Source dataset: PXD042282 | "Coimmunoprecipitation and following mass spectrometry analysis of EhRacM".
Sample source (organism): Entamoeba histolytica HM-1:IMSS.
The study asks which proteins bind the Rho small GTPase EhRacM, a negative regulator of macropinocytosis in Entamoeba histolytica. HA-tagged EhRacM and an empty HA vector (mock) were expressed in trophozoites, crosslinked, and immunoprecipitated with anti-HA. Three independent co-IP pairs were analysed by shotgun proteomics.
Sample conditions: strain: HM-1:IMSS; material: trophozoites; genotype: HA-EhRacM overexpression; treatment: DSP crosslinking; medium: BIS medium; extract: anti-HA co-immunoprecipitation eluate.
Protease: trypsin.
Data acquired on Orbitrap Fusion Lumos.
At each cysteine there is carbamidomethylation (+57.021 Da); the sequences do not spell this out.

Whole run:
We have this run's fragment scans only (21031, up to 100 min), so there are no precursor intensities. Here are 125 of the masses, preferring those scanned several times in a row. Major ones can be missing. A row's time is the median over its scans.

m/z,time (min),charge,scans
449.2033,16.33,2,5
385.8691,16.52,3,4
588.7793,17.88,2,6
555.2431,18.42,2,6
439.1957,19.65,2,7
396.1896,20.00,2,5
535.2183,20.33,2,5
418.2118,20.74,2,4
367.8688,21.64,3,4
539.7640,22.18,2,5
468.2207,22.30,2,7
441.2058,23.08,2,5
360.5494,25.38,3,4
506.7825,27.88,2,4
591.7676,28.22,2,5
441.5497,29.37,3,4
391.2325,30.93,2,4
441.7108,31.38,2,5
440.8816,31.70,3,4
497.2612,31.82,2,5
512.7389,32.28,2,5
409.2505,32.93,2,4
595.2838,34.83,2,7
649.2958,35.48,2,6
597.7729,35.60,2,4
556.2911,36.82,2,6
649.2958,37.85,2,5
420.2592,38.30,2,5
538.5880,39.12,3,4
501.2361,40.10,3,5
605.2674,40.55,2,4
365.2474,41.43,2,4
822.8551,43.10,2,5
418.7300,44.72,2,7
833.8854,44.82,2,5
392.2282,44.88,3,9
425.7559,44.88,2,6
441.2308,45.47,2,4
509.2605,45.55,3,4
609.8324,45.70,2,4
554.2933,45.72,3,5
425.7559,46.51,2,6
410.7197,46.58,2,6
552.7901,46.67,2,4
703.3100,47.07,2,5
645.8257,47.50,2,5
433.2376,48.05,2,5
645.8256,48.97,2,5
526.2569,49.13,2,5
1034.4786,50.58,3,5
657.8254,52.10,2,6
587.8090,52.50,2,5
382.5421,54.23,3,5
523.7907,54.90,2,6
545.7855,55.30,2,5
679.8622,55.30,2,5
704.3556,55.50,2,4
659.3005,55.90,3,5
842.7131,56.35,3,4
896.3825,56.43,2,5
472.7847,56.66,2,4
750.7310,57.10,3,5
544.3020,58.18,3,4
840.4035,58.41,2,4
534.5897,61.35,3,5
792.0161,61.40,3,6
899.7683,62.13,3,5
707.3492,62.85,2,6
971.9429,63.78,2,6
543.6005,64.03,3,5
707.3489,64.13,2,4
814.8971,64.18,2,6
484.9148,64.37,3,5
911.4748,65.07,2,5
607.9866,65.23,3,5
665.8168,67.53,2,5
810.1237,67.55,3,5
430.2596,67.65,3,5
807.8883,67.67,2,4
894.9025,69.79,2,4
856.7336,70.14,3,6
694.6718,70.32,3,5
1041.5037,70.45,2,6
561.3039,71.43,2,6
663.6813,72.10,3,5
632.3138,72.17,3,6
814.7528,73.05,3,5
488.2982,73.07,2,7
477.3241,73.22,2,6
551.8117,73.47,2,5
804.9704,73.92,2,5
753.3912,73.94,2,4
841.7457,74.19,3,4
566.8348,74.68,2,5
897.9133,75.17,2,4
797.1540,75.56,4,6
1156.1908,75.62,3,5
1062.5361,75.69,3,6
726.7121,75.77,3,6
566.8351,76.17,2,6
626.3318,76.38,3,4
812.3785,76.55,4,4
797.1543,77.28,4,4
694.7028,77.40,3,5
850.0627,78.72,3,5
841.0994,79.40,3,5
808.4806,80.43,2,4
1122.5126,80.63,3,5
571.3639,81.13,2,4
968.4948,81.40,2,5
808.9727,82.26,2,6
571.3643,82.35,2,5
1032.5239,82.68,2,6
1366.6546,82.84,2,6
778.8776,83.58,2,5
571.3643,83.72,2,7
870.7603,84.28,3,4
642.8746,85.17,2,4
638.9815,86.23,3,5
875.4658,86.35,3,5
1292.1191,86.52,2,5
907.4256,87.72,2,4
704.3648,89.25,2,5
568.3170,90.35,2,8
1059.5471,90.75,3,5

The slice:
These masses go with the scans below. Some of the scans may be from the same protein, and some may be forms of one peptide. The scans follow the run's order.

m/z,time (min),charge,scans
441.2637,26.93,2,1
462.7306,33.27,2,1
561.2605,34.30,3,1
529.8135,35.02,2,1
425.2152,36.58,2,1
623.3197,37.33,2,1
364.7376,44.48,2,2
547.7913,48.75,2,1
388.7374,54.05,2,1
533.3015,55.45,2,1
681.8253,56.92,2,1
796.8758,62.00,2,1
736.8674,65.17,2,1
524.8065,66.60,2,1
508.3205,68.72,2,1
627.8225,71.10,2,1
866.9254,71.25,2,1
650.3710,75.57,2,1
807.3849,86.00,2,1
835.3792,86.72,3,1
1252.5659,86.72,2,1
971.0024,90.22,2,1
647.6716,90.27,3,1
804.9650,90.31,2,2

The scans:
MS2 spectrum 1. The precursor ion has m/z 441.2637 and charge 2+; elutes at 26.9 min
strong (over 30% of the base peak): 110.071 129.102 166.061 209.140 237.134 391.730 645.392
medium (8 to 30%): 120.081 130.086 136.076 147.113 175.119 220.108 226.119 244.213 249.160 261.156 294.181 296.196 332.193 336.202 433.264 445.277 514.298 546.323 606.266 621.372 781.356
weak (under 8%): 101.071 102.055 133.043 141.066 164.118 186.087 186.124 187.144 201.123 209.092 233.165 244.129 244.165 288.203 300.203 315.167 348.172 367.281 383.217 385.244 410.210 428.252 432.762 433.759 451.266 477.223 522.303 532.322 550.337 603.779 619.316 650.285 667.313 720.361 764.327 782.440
Fragment ions: imm(H) at 110.07; y1-18 at 129.10; y1-17 at 130.09; y1 at 147.11; internal-AN at 186.09; internal-VT at 201.12; a2 at 209.14; b2 at 237.13; y2-17 at 244.13; y2 at 261.16; y3-17 at 315.17; y3 at 332.19; b3 at 336.20; y7-17^2 at 383.22; internal-VTLA at 385.24; y7^2 at 391.73; y4-17 at 428.25; y4 at 445.28; internal-HVTL at 451.27; b5-18 at 532.32; y5 at 546.32; b5 at 550.34; b6 at 621.37; y6 at 645.39
Leading candidate: VHVTLANK (99%)
Protein: 40S ribosomal protein S7 (EHI_140540, B1N3K9)

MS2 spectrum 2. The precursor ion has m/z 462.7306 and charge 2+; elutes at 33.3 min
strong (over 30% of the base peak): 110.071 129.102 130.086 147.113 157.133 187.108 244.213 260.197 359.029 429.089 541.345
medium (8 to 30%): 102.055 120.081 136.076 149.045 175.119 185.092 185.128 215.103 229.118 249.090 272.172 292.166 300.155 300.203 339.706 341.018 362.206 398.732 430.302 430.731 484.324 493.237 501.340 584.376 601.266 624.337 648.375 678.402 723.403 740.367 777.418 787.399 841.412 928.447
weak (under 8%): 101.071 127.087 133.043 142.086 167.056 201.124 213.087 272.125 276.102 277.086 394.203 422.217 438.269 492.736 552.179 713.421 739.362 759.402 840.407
Fragment ions: imm(E) at 102.06; y1-18 at 129.10; y1-17 at 130.09; y1 at 147.11; b2-64 at 213.09; a2 at 249.09; y2 at 260.20; b2 at 277.09; y4 at 430.30; precursor-64^2 at 430.73; y5 at 501.34; b5 at 552.18; y6-64 at 584.38; b6-64 at 601.27; y6 at 648.38; y7-64 at 713.42; y7-18 at 759.40; y7 at 777.42
Leading candidate: M(+15.99)EM(+15.99)AGILK (99%)
Protein: Vacular protein sorting 33A, putative (EHI_135210, C4M107)

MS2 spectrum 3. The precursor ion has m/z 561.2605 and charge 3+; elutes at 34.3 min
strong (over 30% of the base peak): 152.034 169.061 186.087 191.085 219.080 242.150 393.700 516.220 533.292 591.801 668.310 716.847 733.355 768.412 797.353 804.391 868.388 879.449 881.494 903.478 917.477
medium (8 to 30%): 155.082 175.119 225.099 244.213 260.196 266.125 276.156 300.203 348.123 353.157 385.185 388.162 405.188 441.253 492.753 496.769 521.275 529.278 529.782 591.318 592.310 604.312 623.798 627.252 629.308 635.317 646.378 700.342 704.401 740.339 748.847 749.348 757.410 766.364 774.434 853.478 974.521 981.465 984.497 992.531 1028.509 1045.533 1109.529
Fragment ions: b2-17 at 169.06; b2 at 186.09; y2 at 260.20; internal-SHQ at 353.16; internal-YSH at 388.16; internal-QYSH at 516.22; y4 at 521.28; y10-64^2 at 591.80; y5-64 at 604.31; y10^2 at 623.80; y5 at 668.31; y12-64^2 at 716.85; y6-64 at 733.36; y12-17^2 at 740.34; y12^2 at 748.85; y12^2 13C at 749.35; y6 at 797.35; y7-64 at 804.39; y7 at 868.39; y8-64 at 917.48; y8 at 981.47; y9-64 at 1045.53; y9 at 1109.53
Leading candidate: GQYSHQLAEM(+15.99)M(+15.99)NIK (99%)
Protein: Vacular protein sorting 33A, putative (EHI_135210, C4M107)
Likely co-fragmented peptide: M(+15.99)AEQISEGIK, 2+, precursor 561.28. Ions: b2 at 219.08; b3 at 348.12; y5 at 533.29; y6 at 646.38; y7 at 774.43; y8 at 903.48; y9 at 974.52

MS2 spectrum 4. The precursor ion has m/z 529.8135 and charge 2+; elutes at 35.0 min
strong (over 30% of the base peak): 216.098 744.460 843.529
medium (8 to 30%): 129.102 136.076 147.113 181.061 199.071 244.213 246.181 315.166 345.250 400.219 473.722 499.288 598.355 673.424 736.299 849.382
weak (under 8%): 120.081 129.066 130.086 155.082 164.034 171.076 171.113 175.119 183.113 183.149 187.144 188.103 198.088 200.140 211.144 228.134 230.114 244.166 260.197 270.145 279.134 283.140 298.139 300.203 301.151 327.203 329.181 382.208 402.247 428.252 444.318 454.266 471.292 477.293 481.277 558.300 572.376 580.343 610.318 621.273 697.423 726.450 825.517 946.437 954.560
Fragment ions: y1-18 at 129.10; y1-17 at 130.09; y1 at 147.11; internal-VA at 171.11; a2 at 188.10; b2-18 at 198.09; b2-17 at 199.07; internal-QV-28 at 200.14; b2 at 216.10; internal-QV at 228.13; internal-TQ at 230.11; y2 at 246.18; internal-ATQ-18 at 283.14; b3-17 at 298.14; internal-ATQ at 301.15; b3 at 315.17; internal-QVV at 327.20; internal-TQV at 329.18; y3 at 345.25; internal-QVAT at 400.22; internal-TQVV at 428.25; y4 at 444.32; y9-18^2 at 477.29; y5 at 572.38; y6 at 673.42; y7-18 at 726.45; y7 at 744.46; y8-18 at 825.52; y8 at 843.53; y9-17 at 954.56
Leading candidate: SQVATQVVVK (99%)
Protein: 40S ribosomal protein S7 (EHI_140540, B1N3K9)

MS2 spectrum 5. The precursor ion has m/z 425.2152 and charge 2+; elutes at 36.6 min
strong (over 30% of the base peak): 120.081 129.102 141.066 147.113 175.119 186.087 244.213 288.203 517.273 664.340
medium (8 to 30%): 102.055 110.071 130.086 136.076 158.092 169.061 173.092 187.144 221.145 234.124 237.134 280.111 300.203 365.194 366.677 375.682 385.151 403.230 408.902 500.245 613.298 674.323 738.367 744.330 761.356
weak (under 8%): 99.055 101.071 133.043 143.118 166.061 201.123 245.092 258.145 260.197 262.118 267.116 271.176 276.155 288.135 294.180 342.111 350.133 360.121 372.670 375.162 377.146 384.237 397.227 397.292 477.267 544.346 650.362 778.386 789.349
Fragment ions: imm(F) at 120.08; a2 at 158.09; b2-17 at 169.06; y1 at 175.12; b2 at 186.09; internal-NF-28 at 234.12; internal-NF at 262.12; y2-17 at 271.18; y2 at 288.20; internal-FND at 377.15; y3 at 403.23; y4-17 at 500.25; y4 at 517.27; y5 at 664.34; y6-17 at 761.36; y6 at 778.39
Leading candidate: ANFNDIR (99%)
Protein: Vacular protein sorting 33A, putative (EHI_135210, C4M107)

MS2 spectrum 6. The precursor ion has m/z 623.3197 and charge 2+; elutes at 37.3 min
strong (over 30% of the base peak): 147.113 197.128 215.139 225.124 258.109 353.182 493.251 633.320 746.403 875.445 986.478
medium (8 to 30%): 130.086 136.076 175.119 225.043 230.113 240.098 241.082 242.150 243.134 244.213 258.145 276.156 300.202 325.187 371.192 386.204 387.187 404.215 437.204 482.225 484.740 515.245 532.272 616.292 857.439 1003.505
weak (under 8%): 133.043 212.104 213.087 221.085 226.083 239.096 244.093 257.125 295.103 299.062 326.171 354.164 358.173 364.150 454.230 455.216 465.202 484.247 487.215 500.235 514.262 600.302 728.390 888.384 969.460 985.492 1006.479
Fragment ions: y1-17 at 130.09; y1 at 147.11; internal-TQ-18 at 212.10; a2 at 215.14; b2-18 at 225.12; internal-TQ at 230.11; internal-QE-18 at 240.10; internal-LQ at 242.15; b2 at 243.13; internal-QQ at 257.13; internal-QE at 258.11; y2-18 at 258.15; y2 at 276.16; b3-18 at 353.18; b3-17 at 354.16; internal-TQQ at 358.17; b3 at 371.19; y3-18 at 386.20; y3-17 at 387.19; y3 at 404.22; b4-18 at 482.23; internal-TQQE at 487.22; y8-18^2 at 493.25; b4 at 500.24; y4-18 at 514.26; y4-17 at 515.25; y4 at 532.27; y5-17 at 616.29; y5 at 633.32; y6-18 at 728.39; y6 at 746.40; y7-18 at 857.44; y7 at 875.45; y8-18 at 985.49; y8-17 at 986.48; y8 at 1003.51
Leading candidate: ELQELTQQEK (99%)
Protein: Vacular protein sorting 33A, putative (EHI_135210, C4M107)

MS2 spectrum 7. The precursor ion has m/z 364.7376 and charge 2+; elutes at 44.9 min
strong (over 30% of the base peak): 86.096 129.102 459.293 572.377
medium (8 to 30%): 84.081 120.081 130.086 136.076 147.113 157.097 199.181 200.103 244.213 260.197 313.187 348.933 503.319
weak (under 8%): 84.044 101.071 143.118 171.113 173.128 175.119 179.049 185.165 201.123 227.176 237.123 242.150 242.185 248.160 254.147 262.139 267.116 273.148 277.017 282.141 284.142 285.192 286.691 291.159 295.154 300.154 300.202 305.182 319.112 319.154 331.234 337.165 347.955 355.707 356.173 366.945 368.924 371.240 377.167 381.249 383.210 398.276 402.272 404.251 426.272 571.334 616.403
Fragment ions: imm(K-17) at 84.08; imm(L/I) at 86.10; a2 at 129.10; y1-17 at 130.09; internal-LG-28 at 143.12; y1 at 147.11; b2 at 157.10; internal-LG at 171.11; internal-GAA at 200.10; internal-LGA at 242.15; a3 at 242.19; y2 at 260.20; y6^2 at 286.69; internal-LGAA at 313.19; y3 at 331.23; y4 at 402.27; y5 at 459.29; y6 at 572.38
Leading candidate: GVLGAALK (99%)
Protein: Vacular protein sorting 33A, putative (EHI_135210, C4M107)

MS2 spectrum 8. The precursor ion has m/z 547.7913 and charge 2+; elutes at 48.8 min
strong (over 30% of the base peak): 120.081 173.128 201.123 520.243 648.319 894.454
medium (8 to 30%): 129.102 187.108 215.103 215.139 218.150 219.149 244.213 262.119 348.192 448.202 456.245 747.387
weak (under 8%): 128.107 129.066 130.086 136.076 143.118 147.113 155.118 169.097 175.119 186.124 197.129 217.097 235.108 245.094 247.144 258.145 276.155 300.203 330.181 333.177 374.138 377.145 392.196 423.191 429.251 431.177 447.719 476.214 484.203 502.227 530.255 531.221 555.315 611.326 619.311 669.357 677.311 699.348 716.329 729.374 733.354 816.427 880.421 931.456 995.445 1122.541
Fragment ions: imm(F) at 120.08; y1-18 at 129.10; y1-17 at 130.09; y1 at 147.11; a2 at 173.13; b2 at 201.12; y2 at 218.15; internal-VF-28 at 219.15; internal-VF at 247.14; b3-18 at 330.18; y3 at 333.18; b3 at 348.19; b4-18 at 429.25; y4-17 at 431.18; y4 at 448.20; y6 at 648.32; y7-18 at 729.37; y7 at 747.39; y8 at 894.45
Leading candidate: TVFVTVDDAK (99%)
Protein: 40S ribosomal protein S7 (EHI_140540, B1N3K9)
Likely co-fragmented peptide: VDFNVPM(+15.99)EK, 2+, precursor 547.76. Ions: b2 at 215.10; y2 at 276.16; y3 at 423.19; b4 at 476.21; y4 at 520.24; y5 at 619.31; y6 at 733.35; y7 at 880.42; y8 at 995.45

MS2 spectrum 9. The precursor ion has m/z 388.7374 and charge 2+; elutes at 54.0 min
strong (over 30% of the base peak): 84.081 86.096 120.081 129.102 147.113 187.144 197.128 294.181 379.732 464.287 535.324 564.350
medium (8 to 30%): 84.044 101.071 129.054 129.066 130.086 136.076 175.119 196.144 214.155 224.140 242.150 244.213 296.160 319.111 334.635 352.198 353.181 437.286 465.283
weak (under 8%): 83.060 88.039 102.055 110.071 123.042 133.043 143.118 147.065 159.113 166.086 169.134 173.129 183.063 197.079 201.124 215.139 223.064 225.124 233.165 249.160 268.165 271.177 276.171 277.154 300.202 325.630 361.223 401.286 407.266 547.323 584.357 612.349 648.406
Fragment ions: imm(Q-17) at 84.04; imm(K-17) at 84.08; imm(L/I) at 86.10; a1 at 101.07; imm(F) at 120.08; internal-AG at 129.07; y1-18 at 129.10; y1-17 at 130.09; y1 at 147.11; a2 at 214.16; b2-18 at 224.14; b2-17 at 225.12; b2 at 242.15; y5^2 at 268.17; y2-18 at 276.17; y2-17 at 277.15; y2 at 294.18; b3-17 at 296.16; b4-18 at 352.20; b4-17 at 353.18; precursor-18^2 at 379.73; y3 at 407.27; y4 at 464.29; b5-18 at 465.28; y5 at 535.32; b6-18 at 612.35; y6 at 648.41
Leading candidate: QIAGLFK (98%)
Protein: Vacular protein sorting 33A, putative (EHI_135210, C4M107)

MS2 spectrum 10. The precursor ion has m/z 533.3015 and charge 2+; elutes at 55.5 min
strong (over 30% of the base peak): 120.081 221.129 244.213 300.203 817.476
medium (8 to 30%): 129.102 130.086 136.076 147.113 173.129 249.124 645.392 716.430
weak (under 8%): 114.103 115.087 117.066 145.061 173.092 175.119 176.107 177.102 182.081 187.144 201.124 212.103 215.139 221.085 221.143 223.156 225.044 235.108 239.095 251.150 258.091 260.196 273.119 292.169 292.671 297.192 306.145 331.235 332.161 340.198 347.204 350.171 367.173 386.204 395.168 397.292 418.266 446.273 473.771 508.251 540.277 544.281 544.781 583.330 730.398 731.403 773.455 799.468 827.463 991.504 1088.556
Fragment ions: imm(F) at 120.08; y1-18 at 129.10; y1-17 at 130.09; y1 at 147.11; internal-TA at 173.09; a2 at 221.13; b2 at 249.12; y2 at 260.20; internal-NSA at 273.12; y3 at 331.24; b3-18 at 332.16; b3 at 350.17; internal-ALNS at 386.20; y4 at 418.27; y9-18^2 at 473.77; y6 at 645.39; y7 at 716.43; y8-18 at 799.47; y8 at 817.48
Leading candidate: TFTALNSALK (99%)
Protein: Vacular protein sorting 33A, putative (EHI_135210, C4M107)

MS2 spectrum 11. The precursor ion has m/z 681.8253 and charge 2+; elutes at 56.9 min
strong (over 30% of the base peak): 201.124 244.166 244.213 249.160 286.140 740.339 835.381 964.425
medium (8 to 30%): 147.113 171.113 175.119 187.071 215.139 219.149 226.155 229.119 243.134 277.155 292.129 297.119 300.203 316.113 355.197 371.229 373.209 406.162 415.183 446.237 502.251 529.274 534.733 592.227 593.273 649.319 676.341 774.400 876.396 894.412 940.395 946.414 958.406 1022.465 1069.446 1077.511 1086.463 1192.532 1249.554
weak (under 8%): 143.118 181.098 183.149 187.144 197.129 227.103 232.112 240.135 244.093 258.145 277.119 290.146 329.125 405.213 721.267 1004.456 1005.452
Fragment ions: a2 at 143.12; y1 at 147.11; b2 at 171.11; internal-EG at 187.07; internal-DI-28 at 201.12; internal-IE-28 at 215.14; y2-18 at 226.16; internal-EP at 227.10; internal-DI at 229.12; internal-IE at 243.13; y2 at 244.17; a3 at 258.15; internal-EF at 277.12; b3 at 286.14; internal-EGE at 316.11; y3-18 at 355.20; y3 at 373.21; internal-EFE at 406.16; internal-GDIE at 415.18; y4 at 502.25; y5 at 649.32; y7 at 835.38; y8-18 at 946.41; y8 at 964.43; y9 at 1077.51; y10 at 1192.53; y11 at 1249.55
Leading candidate: LGDIEGEFEEPK (99%)
Protein: Nucleosome assembly protein, putative (EHI_119340, C4M4Y2)

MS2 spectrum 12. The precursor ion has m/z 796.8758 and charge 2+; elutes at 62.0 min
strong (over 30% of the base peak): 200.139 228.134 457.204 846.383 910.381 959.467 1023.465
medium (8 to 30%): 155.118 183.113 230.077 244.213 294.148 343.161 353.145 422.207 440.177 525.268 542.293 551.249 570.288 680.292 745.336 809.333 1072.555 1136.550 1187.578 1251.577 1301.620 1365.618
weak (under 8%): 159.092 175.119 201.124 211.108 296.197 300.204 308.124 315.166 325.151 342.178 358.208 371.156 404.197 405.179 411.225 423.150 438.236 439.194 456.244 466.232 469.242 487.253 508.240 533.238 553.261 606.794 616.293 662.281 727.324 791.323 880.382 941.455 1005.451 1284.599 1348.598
Fragment ions: a2 at 200.14; b2-17 at 211.11; b2 at 228.13; internal-ND at 230.08; y2 at 294.15; b3-17 at 325.15; b3 at 342.18; internal-LND at 343.16; y3-64 at 358.21; y3-18 at 404.20; y3-17 at 405.18; y3 at 422.21; b4-18 at 439.19; b4-17 at 440.18; internal-LNDI at 456.24; b4 at 457.20; y4-64 at 487.25; y4-18 at 533.24; a5 at 542.29; y4 at 551.25; b5-17 at 553.26; b5 at 570.29; y5-64 at 616.29; y5-18 at 662.28; y5 at 680.29; y6-64 at 745.34; y6-18 at 791.32; y6 at 809.33; y7-64 at 846.38; y7 at 910.38; y8-64 at 959.47; y8-18 at 1005.45; y8 at 1023.47; y9-64 at 1072.56; y9 at 1136.55; y10-64 at 1187.58; y10 at 1251.58; y11-64 at 1301.62; y11-17 at 1348.60; y11 at 1365.62
Leading candidate: NLNDILTEEEQM(+15.99)K (99%)
Protein: Vacular protein sorting 33A, putative (EHI_135210, C4M107)

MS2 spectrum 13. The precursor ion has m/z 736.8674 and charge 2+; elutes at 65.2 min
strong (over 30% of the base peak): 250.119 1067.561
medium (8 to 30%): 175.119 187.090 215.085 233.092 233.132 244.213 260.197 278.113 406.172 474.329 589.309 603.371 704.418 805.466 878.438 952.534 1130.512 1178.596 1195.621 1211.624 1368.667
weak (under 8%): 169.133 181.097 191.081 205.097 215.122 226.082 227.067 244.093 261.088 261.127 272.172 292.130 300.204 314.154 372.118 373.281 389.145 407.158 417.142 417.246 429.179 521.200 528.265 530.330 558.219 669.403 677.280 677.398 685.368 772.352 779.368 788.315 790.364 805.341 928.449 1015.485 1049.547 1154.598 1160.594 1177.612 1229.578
Fragment ions: internal-QD at 244.09; a2 at 250.12; y2 at 260.20; b2-17 at 261.09; b2 at 278.11; internal-YQ at 292.13; y3 at 373.28; b3-17 at 389.15; b3 at 406.17; internal-YQD at 407.16; y4 at 474.33; b4 at 521.20; y10-18^2 at 589.31; y5 at 603.37; y6 at 704.42; y7 at 805.47; y8 at 952.53; y9-18 at 1049.55; y9 at 1067.56; y10-18 at 1177.61; y10-17 at 1178.60; y10 at 1195.62
Leading candidate: NYQDFTTETLLK (99%)
Protein: Vacular protein sorting 33A, putative (EHI_135210, C4M107)

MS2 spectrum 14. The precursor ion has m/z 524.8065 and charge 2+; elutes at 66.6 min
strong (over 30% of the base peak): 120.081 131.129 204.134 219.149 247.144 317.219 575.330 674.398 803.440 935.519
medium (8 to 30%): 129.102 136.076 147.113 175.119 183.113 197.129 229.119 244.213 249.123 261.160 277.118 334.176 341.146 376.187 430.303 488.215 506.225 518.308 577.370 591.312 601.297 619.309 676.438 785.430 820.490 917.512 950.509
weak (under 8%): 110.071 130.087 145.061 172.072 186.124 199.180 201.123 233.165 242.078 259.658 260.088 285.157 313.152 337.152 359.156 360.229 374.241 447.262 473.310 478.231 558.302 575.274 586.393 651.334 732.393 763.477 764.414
Fragment ions: imm(F) at 120.08; y1-18 at 129.10; y1-17 at 130.09; y1 at 147.11; y2-18 at 186.12; a2 at 201.12; y2 at 204.13; b2 at 229.12; internal-N(+0.98)GS-18 at 242.08; internal-N(+0.98)GS at 260.09; y3 at 317.22; internal-SVF at 334.18; internal-N(+0.98)GSV at 359.16; internal-VFI at 360.23; internal-FII at 374.24; y4 at 430.30; internal-SVFI at 447.26; internal-VFII at 473.31; y5 at 577.37; a6 at 591.31; b6-18 at 601.30; b6 at 619.31; y6 at 676.44; b7 at 732.39; y7 at 763.48; y8 at 820.49; y9-18 at 917.51; y9 at 935.52
Leading candidate: LN(+0.98)GSVFIIGK (99%)
Protein: 40S ribosomal protein S7 (EHI_140540, B1N3K9)

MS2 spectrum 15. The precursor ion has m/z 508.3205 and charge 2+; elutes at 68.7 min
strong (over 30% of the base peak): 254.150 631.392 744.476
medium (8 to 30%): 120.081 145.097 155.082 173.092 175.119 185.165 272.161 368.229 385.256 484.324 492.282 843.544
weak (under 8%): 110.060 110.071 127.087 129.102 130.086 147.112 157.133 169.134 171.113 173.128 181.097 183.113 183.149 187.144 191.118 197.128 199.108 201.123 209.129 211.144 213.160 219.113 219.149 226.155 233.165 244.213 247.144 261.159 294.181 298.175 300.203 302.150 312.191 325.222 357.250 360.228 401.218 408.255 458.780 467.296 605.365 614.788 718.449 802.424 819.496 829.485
Fragment ions: imm(F) at 120.08; a2 at 145.10; b2-18 at 155.08; internal-VP-28 at 169.13; b2 at 173.09; internal-TV-28 at 173.13; y1 at 175.12; internal-TV-18 at 183.11; internal-PL-28 at 183.15; internal-VI-28 at 185.17; internal-VP at 197.13; internal-TV at 201.12; internal-PL at 211.14; internal-VI at 213.16; internal-FV-28 at 219.15; internal-IF-28 at 233.17; internal-FV at 247.14; b3-18 at 254.15; internal-IF at 261.16; b3 at 272.16; internal-VIF at 360.23; y3-17 at 368.23; y3 at 385.26; y4-17 at 467.30; y4 at 484.32; y6 at 744.48; y7 at 843.54
Leading candidate: ATVIFVPLR (99%)
Protein: 40S ribosomal protein S7 (EHI_140540, B1N3K9)

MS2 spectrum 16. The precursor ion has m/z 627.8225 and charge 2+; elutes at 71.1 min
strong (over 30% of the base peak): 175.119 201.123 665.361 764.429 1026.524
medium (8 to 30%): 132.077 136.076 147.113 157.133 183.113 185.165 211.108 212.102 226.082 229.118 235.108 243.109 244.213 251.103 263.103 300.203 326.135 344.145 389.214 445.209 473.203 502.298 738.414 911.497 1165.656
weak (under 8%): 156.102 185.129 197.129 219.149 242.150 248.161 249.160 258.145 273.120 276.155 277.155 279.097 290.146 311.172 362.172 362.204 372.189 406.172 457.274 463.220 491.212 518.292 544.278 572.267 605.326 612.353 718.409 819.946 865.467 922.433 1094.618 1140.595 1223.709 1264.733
Fragment ions: imm(Y) at 136.08; y1 at 175.12; a2 at 201.12; b2-18 at 211.11; b2 at 229.12; internal-DF-28 at 235.11; internal-YI-28 at 249.16; internal-DF at 263.10; y2-17 at 273.12; internal-YI at 277.16; y2 at 290.15; b3-18 at 326.14; b3 at 344.15; internal-VDF at 362.17; y3-17 at 372.19; y3 at 389.21; a4 at 463.22; b4-18 at 473.20; b4 at 491.21; y4 at 502.30; b5-18 at 572.27; y5 at 665.36; y6 at 764.43; y7 at 911.50; y8 at 1026.52
Leading candidate: EVDFVYIVDR (99%)
Protein: Vacular protein sorting 33A, putative (EHI_135210, C4M107)

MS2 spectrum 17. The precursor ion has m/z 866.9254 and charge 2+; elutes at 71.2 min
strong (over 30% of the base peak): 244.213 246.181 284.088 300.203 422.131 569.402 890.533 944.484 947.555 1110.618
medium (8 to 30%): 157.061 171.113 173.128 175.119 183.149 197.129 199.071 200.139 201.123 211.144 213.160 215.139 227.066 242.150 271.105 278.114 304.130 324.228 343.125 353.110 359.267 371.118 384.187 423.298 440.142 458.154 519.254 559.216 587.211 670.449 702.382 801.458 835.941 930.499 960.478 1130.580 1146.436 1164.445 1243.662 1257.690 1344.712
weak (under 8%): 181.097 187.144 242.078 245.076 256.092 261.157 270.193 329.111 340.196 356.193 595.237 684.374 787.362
Fragment ions: internal-PL-28 at 183.15; internal-PL at 211.14; internal-IV at 213.16; b2-18 at 227.07; b2 at 245.08; y2 at 246.18; internal-YGG at 278.11; b3-18 at 284.09; internal-PLI at 324.23; y3 at 359.27; b4-18 at 371.12; internal-PLIV at 423.30; b5-18 at 458.15; y5 at 569.40; y6 at 670.45; y8 at 890.53; y9 at 947.56; y10 at 1110.62; b11-18 at 1146.44; b11 at 1164.45; y11 at 1257.69; y12 at 1344.71
Leading candidate: EN(+0.98)GSSFYGGYTPLIVK (98%)
Protein: Vacular protein sorting 33A, putative (EHI_135210, C4M107)

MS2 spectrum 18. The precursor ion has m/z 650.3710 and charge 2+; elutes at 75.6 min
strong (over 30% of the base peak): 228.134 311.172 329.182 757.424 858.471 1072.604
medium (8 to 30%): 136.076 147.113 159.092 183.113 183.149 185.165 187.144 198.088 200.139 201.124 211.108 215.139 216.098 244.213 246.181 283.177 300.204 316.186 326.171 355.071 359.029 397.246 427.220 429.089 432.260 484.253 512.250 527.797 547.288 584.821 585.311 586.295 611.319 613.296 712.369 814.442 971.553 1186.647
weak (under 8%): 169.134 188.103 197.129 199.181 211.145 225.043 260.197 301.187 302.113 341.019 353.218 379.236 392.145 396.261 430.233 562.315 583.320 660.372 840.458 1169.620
Fragment ions: y1 at 147.11; imm(W) at 159.09; internal-PL-28 at 183.15; internal-TI-28 at 187.14; internal-NT-28 at 188.10; internal-TI-18 at 197.13; internal-NT-18 at 198.09; a2 at 200.14; b2-17 at 211.11; internal-PL at 211.15; internal-TI at 215.14; internal-NT at 216.10; b2 at 228.13; y2 at 246.18; a3 at 301.19; internal-DW at 302.11; b3-18 at 311.17; internal-TIT at 316.19; internal-PLD at 326.17; b3 at 329.18; internal-TPLD at 427.22; internal-NTIT at 430.23; y3 at 432.26; internal-PLDW at 512.25; y9-18^2 at 527.80; y4 at 547.29; y10-18^2 at 584.82; y10-17^2 at 585.31; internal-PLDWV at 611.32; y5 at 660.37; y6 at 757.42; y7-18 at 840.46; y7 at 858.47; y8 at 971.55; y9 at 1072.60; y10-17 at 1169.62; y10 at 1186.65
Leading candidate: INTITPLDWVK (99%)
Protein: Nucleosome assembly protein, putative (EHI_119340, C4M4Y2)

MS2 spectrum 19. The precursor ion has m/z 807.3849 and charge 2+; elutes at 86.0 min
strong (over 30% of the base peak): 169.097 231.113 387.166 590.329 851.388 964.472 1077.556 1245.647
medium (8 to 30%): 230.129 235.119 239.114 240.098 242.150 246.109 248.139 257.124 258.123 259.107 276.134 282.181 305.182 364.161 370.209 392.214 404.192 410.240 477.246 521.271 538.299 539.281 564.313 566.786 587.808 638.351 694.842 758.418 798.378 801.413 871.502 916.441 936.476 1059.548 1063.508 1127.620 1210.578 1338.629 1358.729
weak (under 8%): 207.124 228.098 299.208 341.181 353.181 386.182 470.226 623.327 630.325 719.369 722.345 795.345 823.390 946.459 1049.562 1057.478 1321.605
Fragment ions: internal-SSA-18 at 228.10; internal-SSA at 246.11; a2 at 248.14; b2-18 at 258.12; b2-17 at 259.11; b2 at 276.13; y3 at 305.18; b3-18 at 386.18; b3-17 at 387.17; y4 at 392.21; b3 at 404.19; y5-18 at 521.27; y5 at 539.28; y6 at 638.35; b6-18 at 795.35; precursor-18^2 at 798.38; y7 at 801.41; y8 at 916.44; b8-18 at 1057.48; y9 at 1063.51; y10 at 1210.58; y11-17 at 1321.61; y11 at 1338.63
Leading candidate: QFQFFDYVFSSAK (99%)
Protein: Vacular protein sorting 33A, putative (EHI_135210, C4M107)

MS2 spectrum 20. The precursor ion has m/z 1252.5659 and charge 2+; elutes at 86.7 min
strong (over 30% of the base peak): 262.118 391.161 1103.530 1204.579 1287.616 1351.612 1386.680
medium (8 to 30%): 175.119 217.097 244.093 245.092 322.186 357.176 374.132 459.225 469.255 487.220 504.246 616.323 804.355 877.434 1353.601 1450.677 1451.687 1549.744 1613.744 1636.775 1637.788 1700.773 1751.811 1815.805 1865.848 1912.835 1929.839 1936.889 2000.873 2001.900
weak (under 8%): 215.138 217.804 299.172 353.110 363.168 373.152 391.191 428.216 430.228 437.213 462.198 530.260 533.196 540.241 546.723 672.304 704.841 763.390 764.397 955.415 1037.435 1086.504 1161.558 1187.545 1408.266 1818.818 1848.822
Fragment ions: y1 at 175.12; internal-NE at 244.09; b2-17 at 245.09; b2 at 262.12; internal-IAN at 299.17; y2 at 322.19; internal-NEI at 357.18; a3 at 363.17; b3-18 at 373.15; b3-17 at 374.13; b3 at 391.16; internal-NEIA at 428.22; y3 at 469.26; b4-17 at 487.22; b4 at 504.25; y4 at 616.32; y5 at 763.39; b7 at 804.36; y6 at 877.43; y8-17 at 1086.50; y8 at 1103.53; y9-17 at 1187.55; y9 at 1204.58; y10-64 at 1287.62; y10 at 1351.61; y11-64 at 1386.68; y11 at 1450.68; y11 13C at 1451.69; y12-64 at 1549.74; y12 at 1613.74; y13-64 at 1636.78; y13-64 13C at 1637.79; y13 at 1700.77; y14-64 at 1751.81; y14 at 1815.81; y15-64 at 1865.85; y15 at 1929.84; y16-64 at 1936.89; y16 at 2000.87
Leading candidate: FNEIANDSYVM(+15.99)TPENFFFFR (99%)
Protein: Vacular protein sorting 33A, putative (EHI_135210, C4M107)

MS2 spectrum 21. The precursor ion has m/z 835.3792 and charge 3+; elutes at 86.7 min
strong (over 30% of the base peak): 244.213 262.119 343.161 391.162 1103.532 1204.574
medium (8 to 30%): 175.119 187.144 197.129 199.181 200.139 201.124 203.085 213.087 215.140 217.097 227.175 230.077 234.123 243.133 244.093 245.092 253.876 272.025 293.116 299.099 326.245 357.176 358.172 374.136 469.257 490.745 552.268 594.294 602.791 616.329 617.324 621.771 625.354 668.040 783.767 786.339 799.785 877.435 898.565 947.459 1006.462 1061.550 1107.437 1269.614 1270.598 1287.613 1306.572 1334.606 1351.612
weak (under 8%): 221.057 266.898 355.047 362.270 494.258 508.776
The same neutral mass as scan 20, at another charge and at about the same time. Shared peaks include scan 20's b3, y1, y3, y4, y6, y8, y9 and y10.
Fragment ions: y1 at 175.12; internal-EI-28 at 215.14; internal-ND at 230.08; a2 at 234.12; internal-EI at 243.13; internal-NE at 244.09; b2-17 at 245.09; b2 at 262.12; internal-NEI at 357.18; b3-17 at 374.14; b3 at 391.16; y3 at 469.26; y8^2 at 552.27; y9^2 at 602.79; y4 at 616.33; b7-18 at 786.34; y6 at 877.44; y8 at 1103.53; y9 at 1204.57; y10-64 at 1287.61; y10-17 at 1334.61; y10 at 1351.61
Leading candidate: FNEIANDSYVM(+15.99)TPENFFFFR (99%)
Protein: Vacular protein sorting 33A, putative (EHI_135210, C4M107)

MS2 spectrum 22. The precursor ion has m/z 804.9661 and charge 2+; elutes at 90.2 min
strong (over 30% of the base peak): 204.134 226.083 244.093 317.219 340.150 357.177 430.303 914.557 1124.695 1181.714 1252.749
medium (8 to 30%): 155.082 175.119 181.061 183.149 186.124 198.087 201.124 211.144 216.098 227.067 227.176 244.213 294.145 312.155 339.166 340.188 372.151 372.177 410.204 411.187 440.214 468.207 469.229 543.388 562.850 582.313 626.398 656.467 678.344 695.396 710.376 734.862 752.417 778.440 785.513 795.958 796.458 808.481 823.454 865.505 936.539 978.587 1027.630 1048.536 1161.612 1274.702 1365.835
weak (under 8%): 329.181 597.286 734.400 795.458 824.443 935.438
Fragment ions: internal-GP at 155.08; internal-PI-28 at 183.15; y2-18 at 186.12; y2 at 204.13; internal-PI at 211.14; a2 at 216.10; b2-18 at 226.08; b2-17 at 227.07; internal-LL at 227.18; b2 at 244.09; y3 at 317.22; a3 at 329.18; b3-18 at 339.17; b3-17 at 340.15; internal-PIE at 340.19; b3 at 357.18; internal-IEE at 372.18; b4-18 at 410.20; b4-17 at 411.19; y4 at 430.30; b5-17 at 468.21; internal-PIEE at 469.23; y5 at 543.39; y10^2 at 562.85; internal-PIEEL at 582.31; y6 at 656.47; b7-17 at 678.34; internal-PIEELL at 695.40; y7 at 785.51; precursor-18^2 at 795.96; precursor-17^2 at 796.46; y8 at 914.56; b9-18 at 935.44; b10-18 at 1048.54; y10 at 1124.70; b11-18 at 1161.61; y11 at 1181.71; y12 at 1252.75; b12-18 at 1274.70; y13 at 1365.84
Leading candidate: QDLAGPIEELLLLGK (99%)
Protein: Vacular protein sorting 33A, putative (EHI_135210, C4M107)

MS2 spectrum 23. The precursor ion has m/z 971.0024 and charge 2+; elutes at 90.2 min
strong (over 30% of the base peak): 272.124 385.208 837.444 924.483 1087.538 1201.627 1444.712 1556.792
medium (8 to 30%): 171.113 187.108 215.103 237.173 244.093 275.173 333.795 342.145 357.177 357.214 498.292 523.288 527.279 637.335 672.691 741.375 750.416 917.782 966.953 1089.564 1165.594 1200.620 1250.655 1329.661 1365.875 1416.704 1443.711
Fragment ions: internal-GI at 171.11; a2 at 187.11; b2 at 215.10; internal-NE at 244.09; b3 at 272.12; y2 at 275.17; internal-LNE at 357.18; a4 at 357.21; b4 at 385.21; b5 at 498.29; y4 at 523.29; y5 at 637.34; b7 at 741.38; y6 at 750.42; y7 at 837.44; y8 at 924.48; y9 at 1087.54; y10 at 1200.62; y10 13C at 1201.63; y11 at 1329.66; y12 at 1443.71; y12 13C at 1444.71; y13 at 1556.79
Leading candidate: DVGILNEIYSSLNTFQK (99%)
Protein: Vacular protein sorting 33A, putative (EHI_135210, C4M107)

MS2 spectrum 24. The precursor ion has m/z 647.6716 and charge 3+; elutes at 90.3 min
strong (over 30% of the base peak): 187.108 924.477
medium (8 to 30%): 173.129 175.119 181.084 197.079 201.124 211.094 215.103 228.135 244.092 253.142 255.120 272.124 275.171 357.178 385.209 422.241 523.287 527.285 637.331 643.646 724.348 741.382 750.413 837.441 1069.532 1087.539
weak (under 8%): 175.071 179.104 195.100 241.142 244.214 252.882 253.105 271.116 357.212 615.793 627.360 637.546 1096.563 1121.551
Same neutral mass as scan 23, in a different charge state and at about the same time. Recurring here: scan 23's b7, y2, y4, y5, y6, y7, y8 and y9.
Fragment ions: internal-SL-28 at 173.13; internal-SS at 175.07; a2 at 187.11; internal-SL at 201.12; b2 at 215.10; internal-LN at 228.14; internal-NE at 244.09; y4-18^2 at 253.14; b3 at 272.12; y2 at 275.17; internal-LNE at 357.18; a4 at 357.21; b4 at 385.21; y3 at 422.24; y4 at 523.29; y5 at 637.33; b7-17 at 724.35; b7 at 741.38; y6 at 750.41; y7 at 837.44; y8 at 924.48; y9-18 at 1069.53; y9 at 1087.54
Leading candidate: DVGILNEIYSSLNTFQK (99%)
Protein: Vacular protein sorting 33A, putative (EHI_135210, C4M107)

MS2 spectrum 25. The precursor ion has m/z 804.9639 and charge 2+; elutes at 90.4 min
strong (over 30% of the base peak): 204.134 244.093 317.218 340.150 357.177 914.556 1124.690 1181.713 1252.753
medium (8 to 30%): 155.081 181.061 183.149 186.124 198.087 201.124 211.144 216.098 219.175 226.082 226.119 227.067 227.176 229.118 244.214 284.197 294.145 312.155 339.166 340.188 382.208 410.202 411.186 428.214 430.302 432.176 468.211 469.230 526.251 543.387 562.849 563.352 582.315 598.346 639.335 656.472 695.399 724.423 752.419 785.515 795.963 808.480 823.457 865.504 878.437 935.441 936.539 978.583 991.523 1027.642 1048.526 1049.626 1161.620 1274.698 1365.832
Same precursor as scan 22 and at about the same time. Shared peaks include scan 22's y6, y7, y8, y10, y10^2, y11, y12 and y13.
Fragment ions: internal-GP at 155.08; internal-PI-28 at 183.15; y2-18 at 186.12; internal-DL-28 at 201.12; y2 at 204.13; internal-PI at 211.14; a2 at 216.10; b2-18 at 226.08; internal-AGP at 226.12; b2-17 at 227.07; internal-LL at 227.18; internal-DL at 229.12; b2 at 244.09; internal-LLG at 284.20; y3 at 317.22; b3-18 at 339.17; b3-17 at 340.15; internal-PIE at 340.19; b3 at 357.18; b4-18 at 410.20; b4-17 at 411.19; b4 at 428.21; y4 at 430.30; b5-17 at 468.21; internal-PIEE at 469.23; y5 at 543.39; y10^2 at 562.85; y10^2 13C at 563.35; internal-PIEEL at 582.32; y6 at 656.47; internal-PIEELL at 695.40; y7 at 785.52; precursor-18^2 at 795.96; y8 at 914.56; b9-18 at 935.44; y9 at 1027.64; b10-18 at 1048.53; y10 at 1124.69; b11-18 at 1161.62; y11 at 1181.71; y12 at 1252.75; b12-18 at 1274.70; y13 at 1365.83
Leading candidate: QDLAGPIEELLLLGK (99%)
Protein: Vacular protein sorting 33A, putative (EHI_135210, C4M107)

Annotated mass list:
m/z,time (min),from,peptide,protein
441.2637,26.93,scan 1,VHVTLANK,40S ribosomal protein S7 (B1N3K9)
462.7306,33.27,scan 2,M(+15.99)EM(+15.99)AGILK,"Vacular protein sorting 33A, putative (C4M107)"
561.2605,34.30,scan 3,GQYSHQLAEM(+15.99)M(+15.99)NIK,"Vacular protein sorting 33A, putative (C4M107)"
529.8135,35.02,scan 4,SQVATQVVVK,40S ribosomal protein S7 (B1N3K9)
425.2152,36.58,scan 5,ANFNDIR,"Vacular protein sorting 33A, putative (C4M107)"
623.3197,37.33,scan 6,ELQELTQQEK,"Vacular protein sorting 33A, putative (C4M107)"
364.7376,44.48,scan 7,GVLGAALK,"Vacular protein sorting 33A, putative (C4M107)"
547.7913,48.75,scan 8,TVFVTVDDAK,40S ribosomal protein S7 (B1N3K9)
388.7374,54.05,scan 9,QIAGLFK,"Vacular protein sorting 33A, putative (C4M107)"
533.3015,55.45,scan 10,TFTALNSALK,"Vacular protein sorting 33A, putative (C4M107)"
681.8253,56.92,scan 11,LGDIEGEFEEPK,"Nucleosome assembly protein, putative (C4M4Y2)"
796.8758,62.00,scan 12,NLNDILTEEEQM(+15.99)K,"Vacular protein sorting 33A, putative (C4M107)"
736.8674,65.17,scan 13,NYQDFTTETLLK,"Vacular protein sorting 33A, putative (C4M107)"
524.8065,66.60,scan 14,LN(+0.98)GSVFIIGK,40S ribosomal protein S7 (B1N3K9)
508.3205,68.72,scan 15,ATVIFVPLR,40S ribosomal protein S7 (B1N3K9)
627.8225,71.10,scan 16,EVDFVYIVDR,"Vacular protein sorting 33A, putative (C4M107)"
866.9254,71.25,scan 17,EN(+0.98)GSSFYGGYTPLIVK,"Vacular protein sorting 33A, putative (C4M107)"
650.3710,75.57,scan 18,INTITPLDWVK,"Nucleosome assembly protein, putative (C4M4Y2)"
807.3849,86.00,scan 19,QFQFFDYVFSSAK,"Vacular protein sorting 33A, putative (C4M107)"
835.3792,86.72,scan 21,FNEIANDSYVM(+15.99)TPENFFFFR,"Vacular protein sorting 33A, putative (C4M107)"
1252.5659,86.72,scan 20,FNEIANDSYVM(+15.99)TPENFFFFR,"Vacular protein sorting 33A, putative (C4M107)"
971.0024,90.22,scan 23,DVGILNEIYSSLNTFQK,"Vacular protein sorting 33A, putative (C4M107)"
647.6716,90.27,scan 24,DVGILNEIYSSLNTFQK,"Vacular protein sorting 33A, putative (C4M107)"
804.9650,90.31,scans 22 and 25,QDLAGPIEELLLLGK,"Vacular protein sorting 33A, putative (C4M107)"

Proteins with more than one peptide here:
- Scans 1, 4, 8, 14 and 15: 5 peptides of 40S ribosomal protein S7 (EHI_140540, B1N3K9). These scans cover residues 9-18, 58-66, 86-95, 141-148 and 155-164 of its 196 residues.
- Scans 2, 3, 5, 6, 7, 9, 10, 12, 13, 16, 17, 19, 20, 21, 22, 23, 24 and 25: 15 peptides of Vacular protein sorting 33A, putative (EHI_135210, C4M107). These scans cover residues 377-388, 475-494, 546-562, 574-587, 596-605, 681-687, 699-708, 753-787, 832-839, 847-856, 861-876, 895-902 and 911-923 of its 995 residues.
- Scans 11 and 18: 2 peptides of Nucleosome assembly protein, putative (EHI_119340, C4M4Y2). These scans cover residues 183-205 of its 332 residues.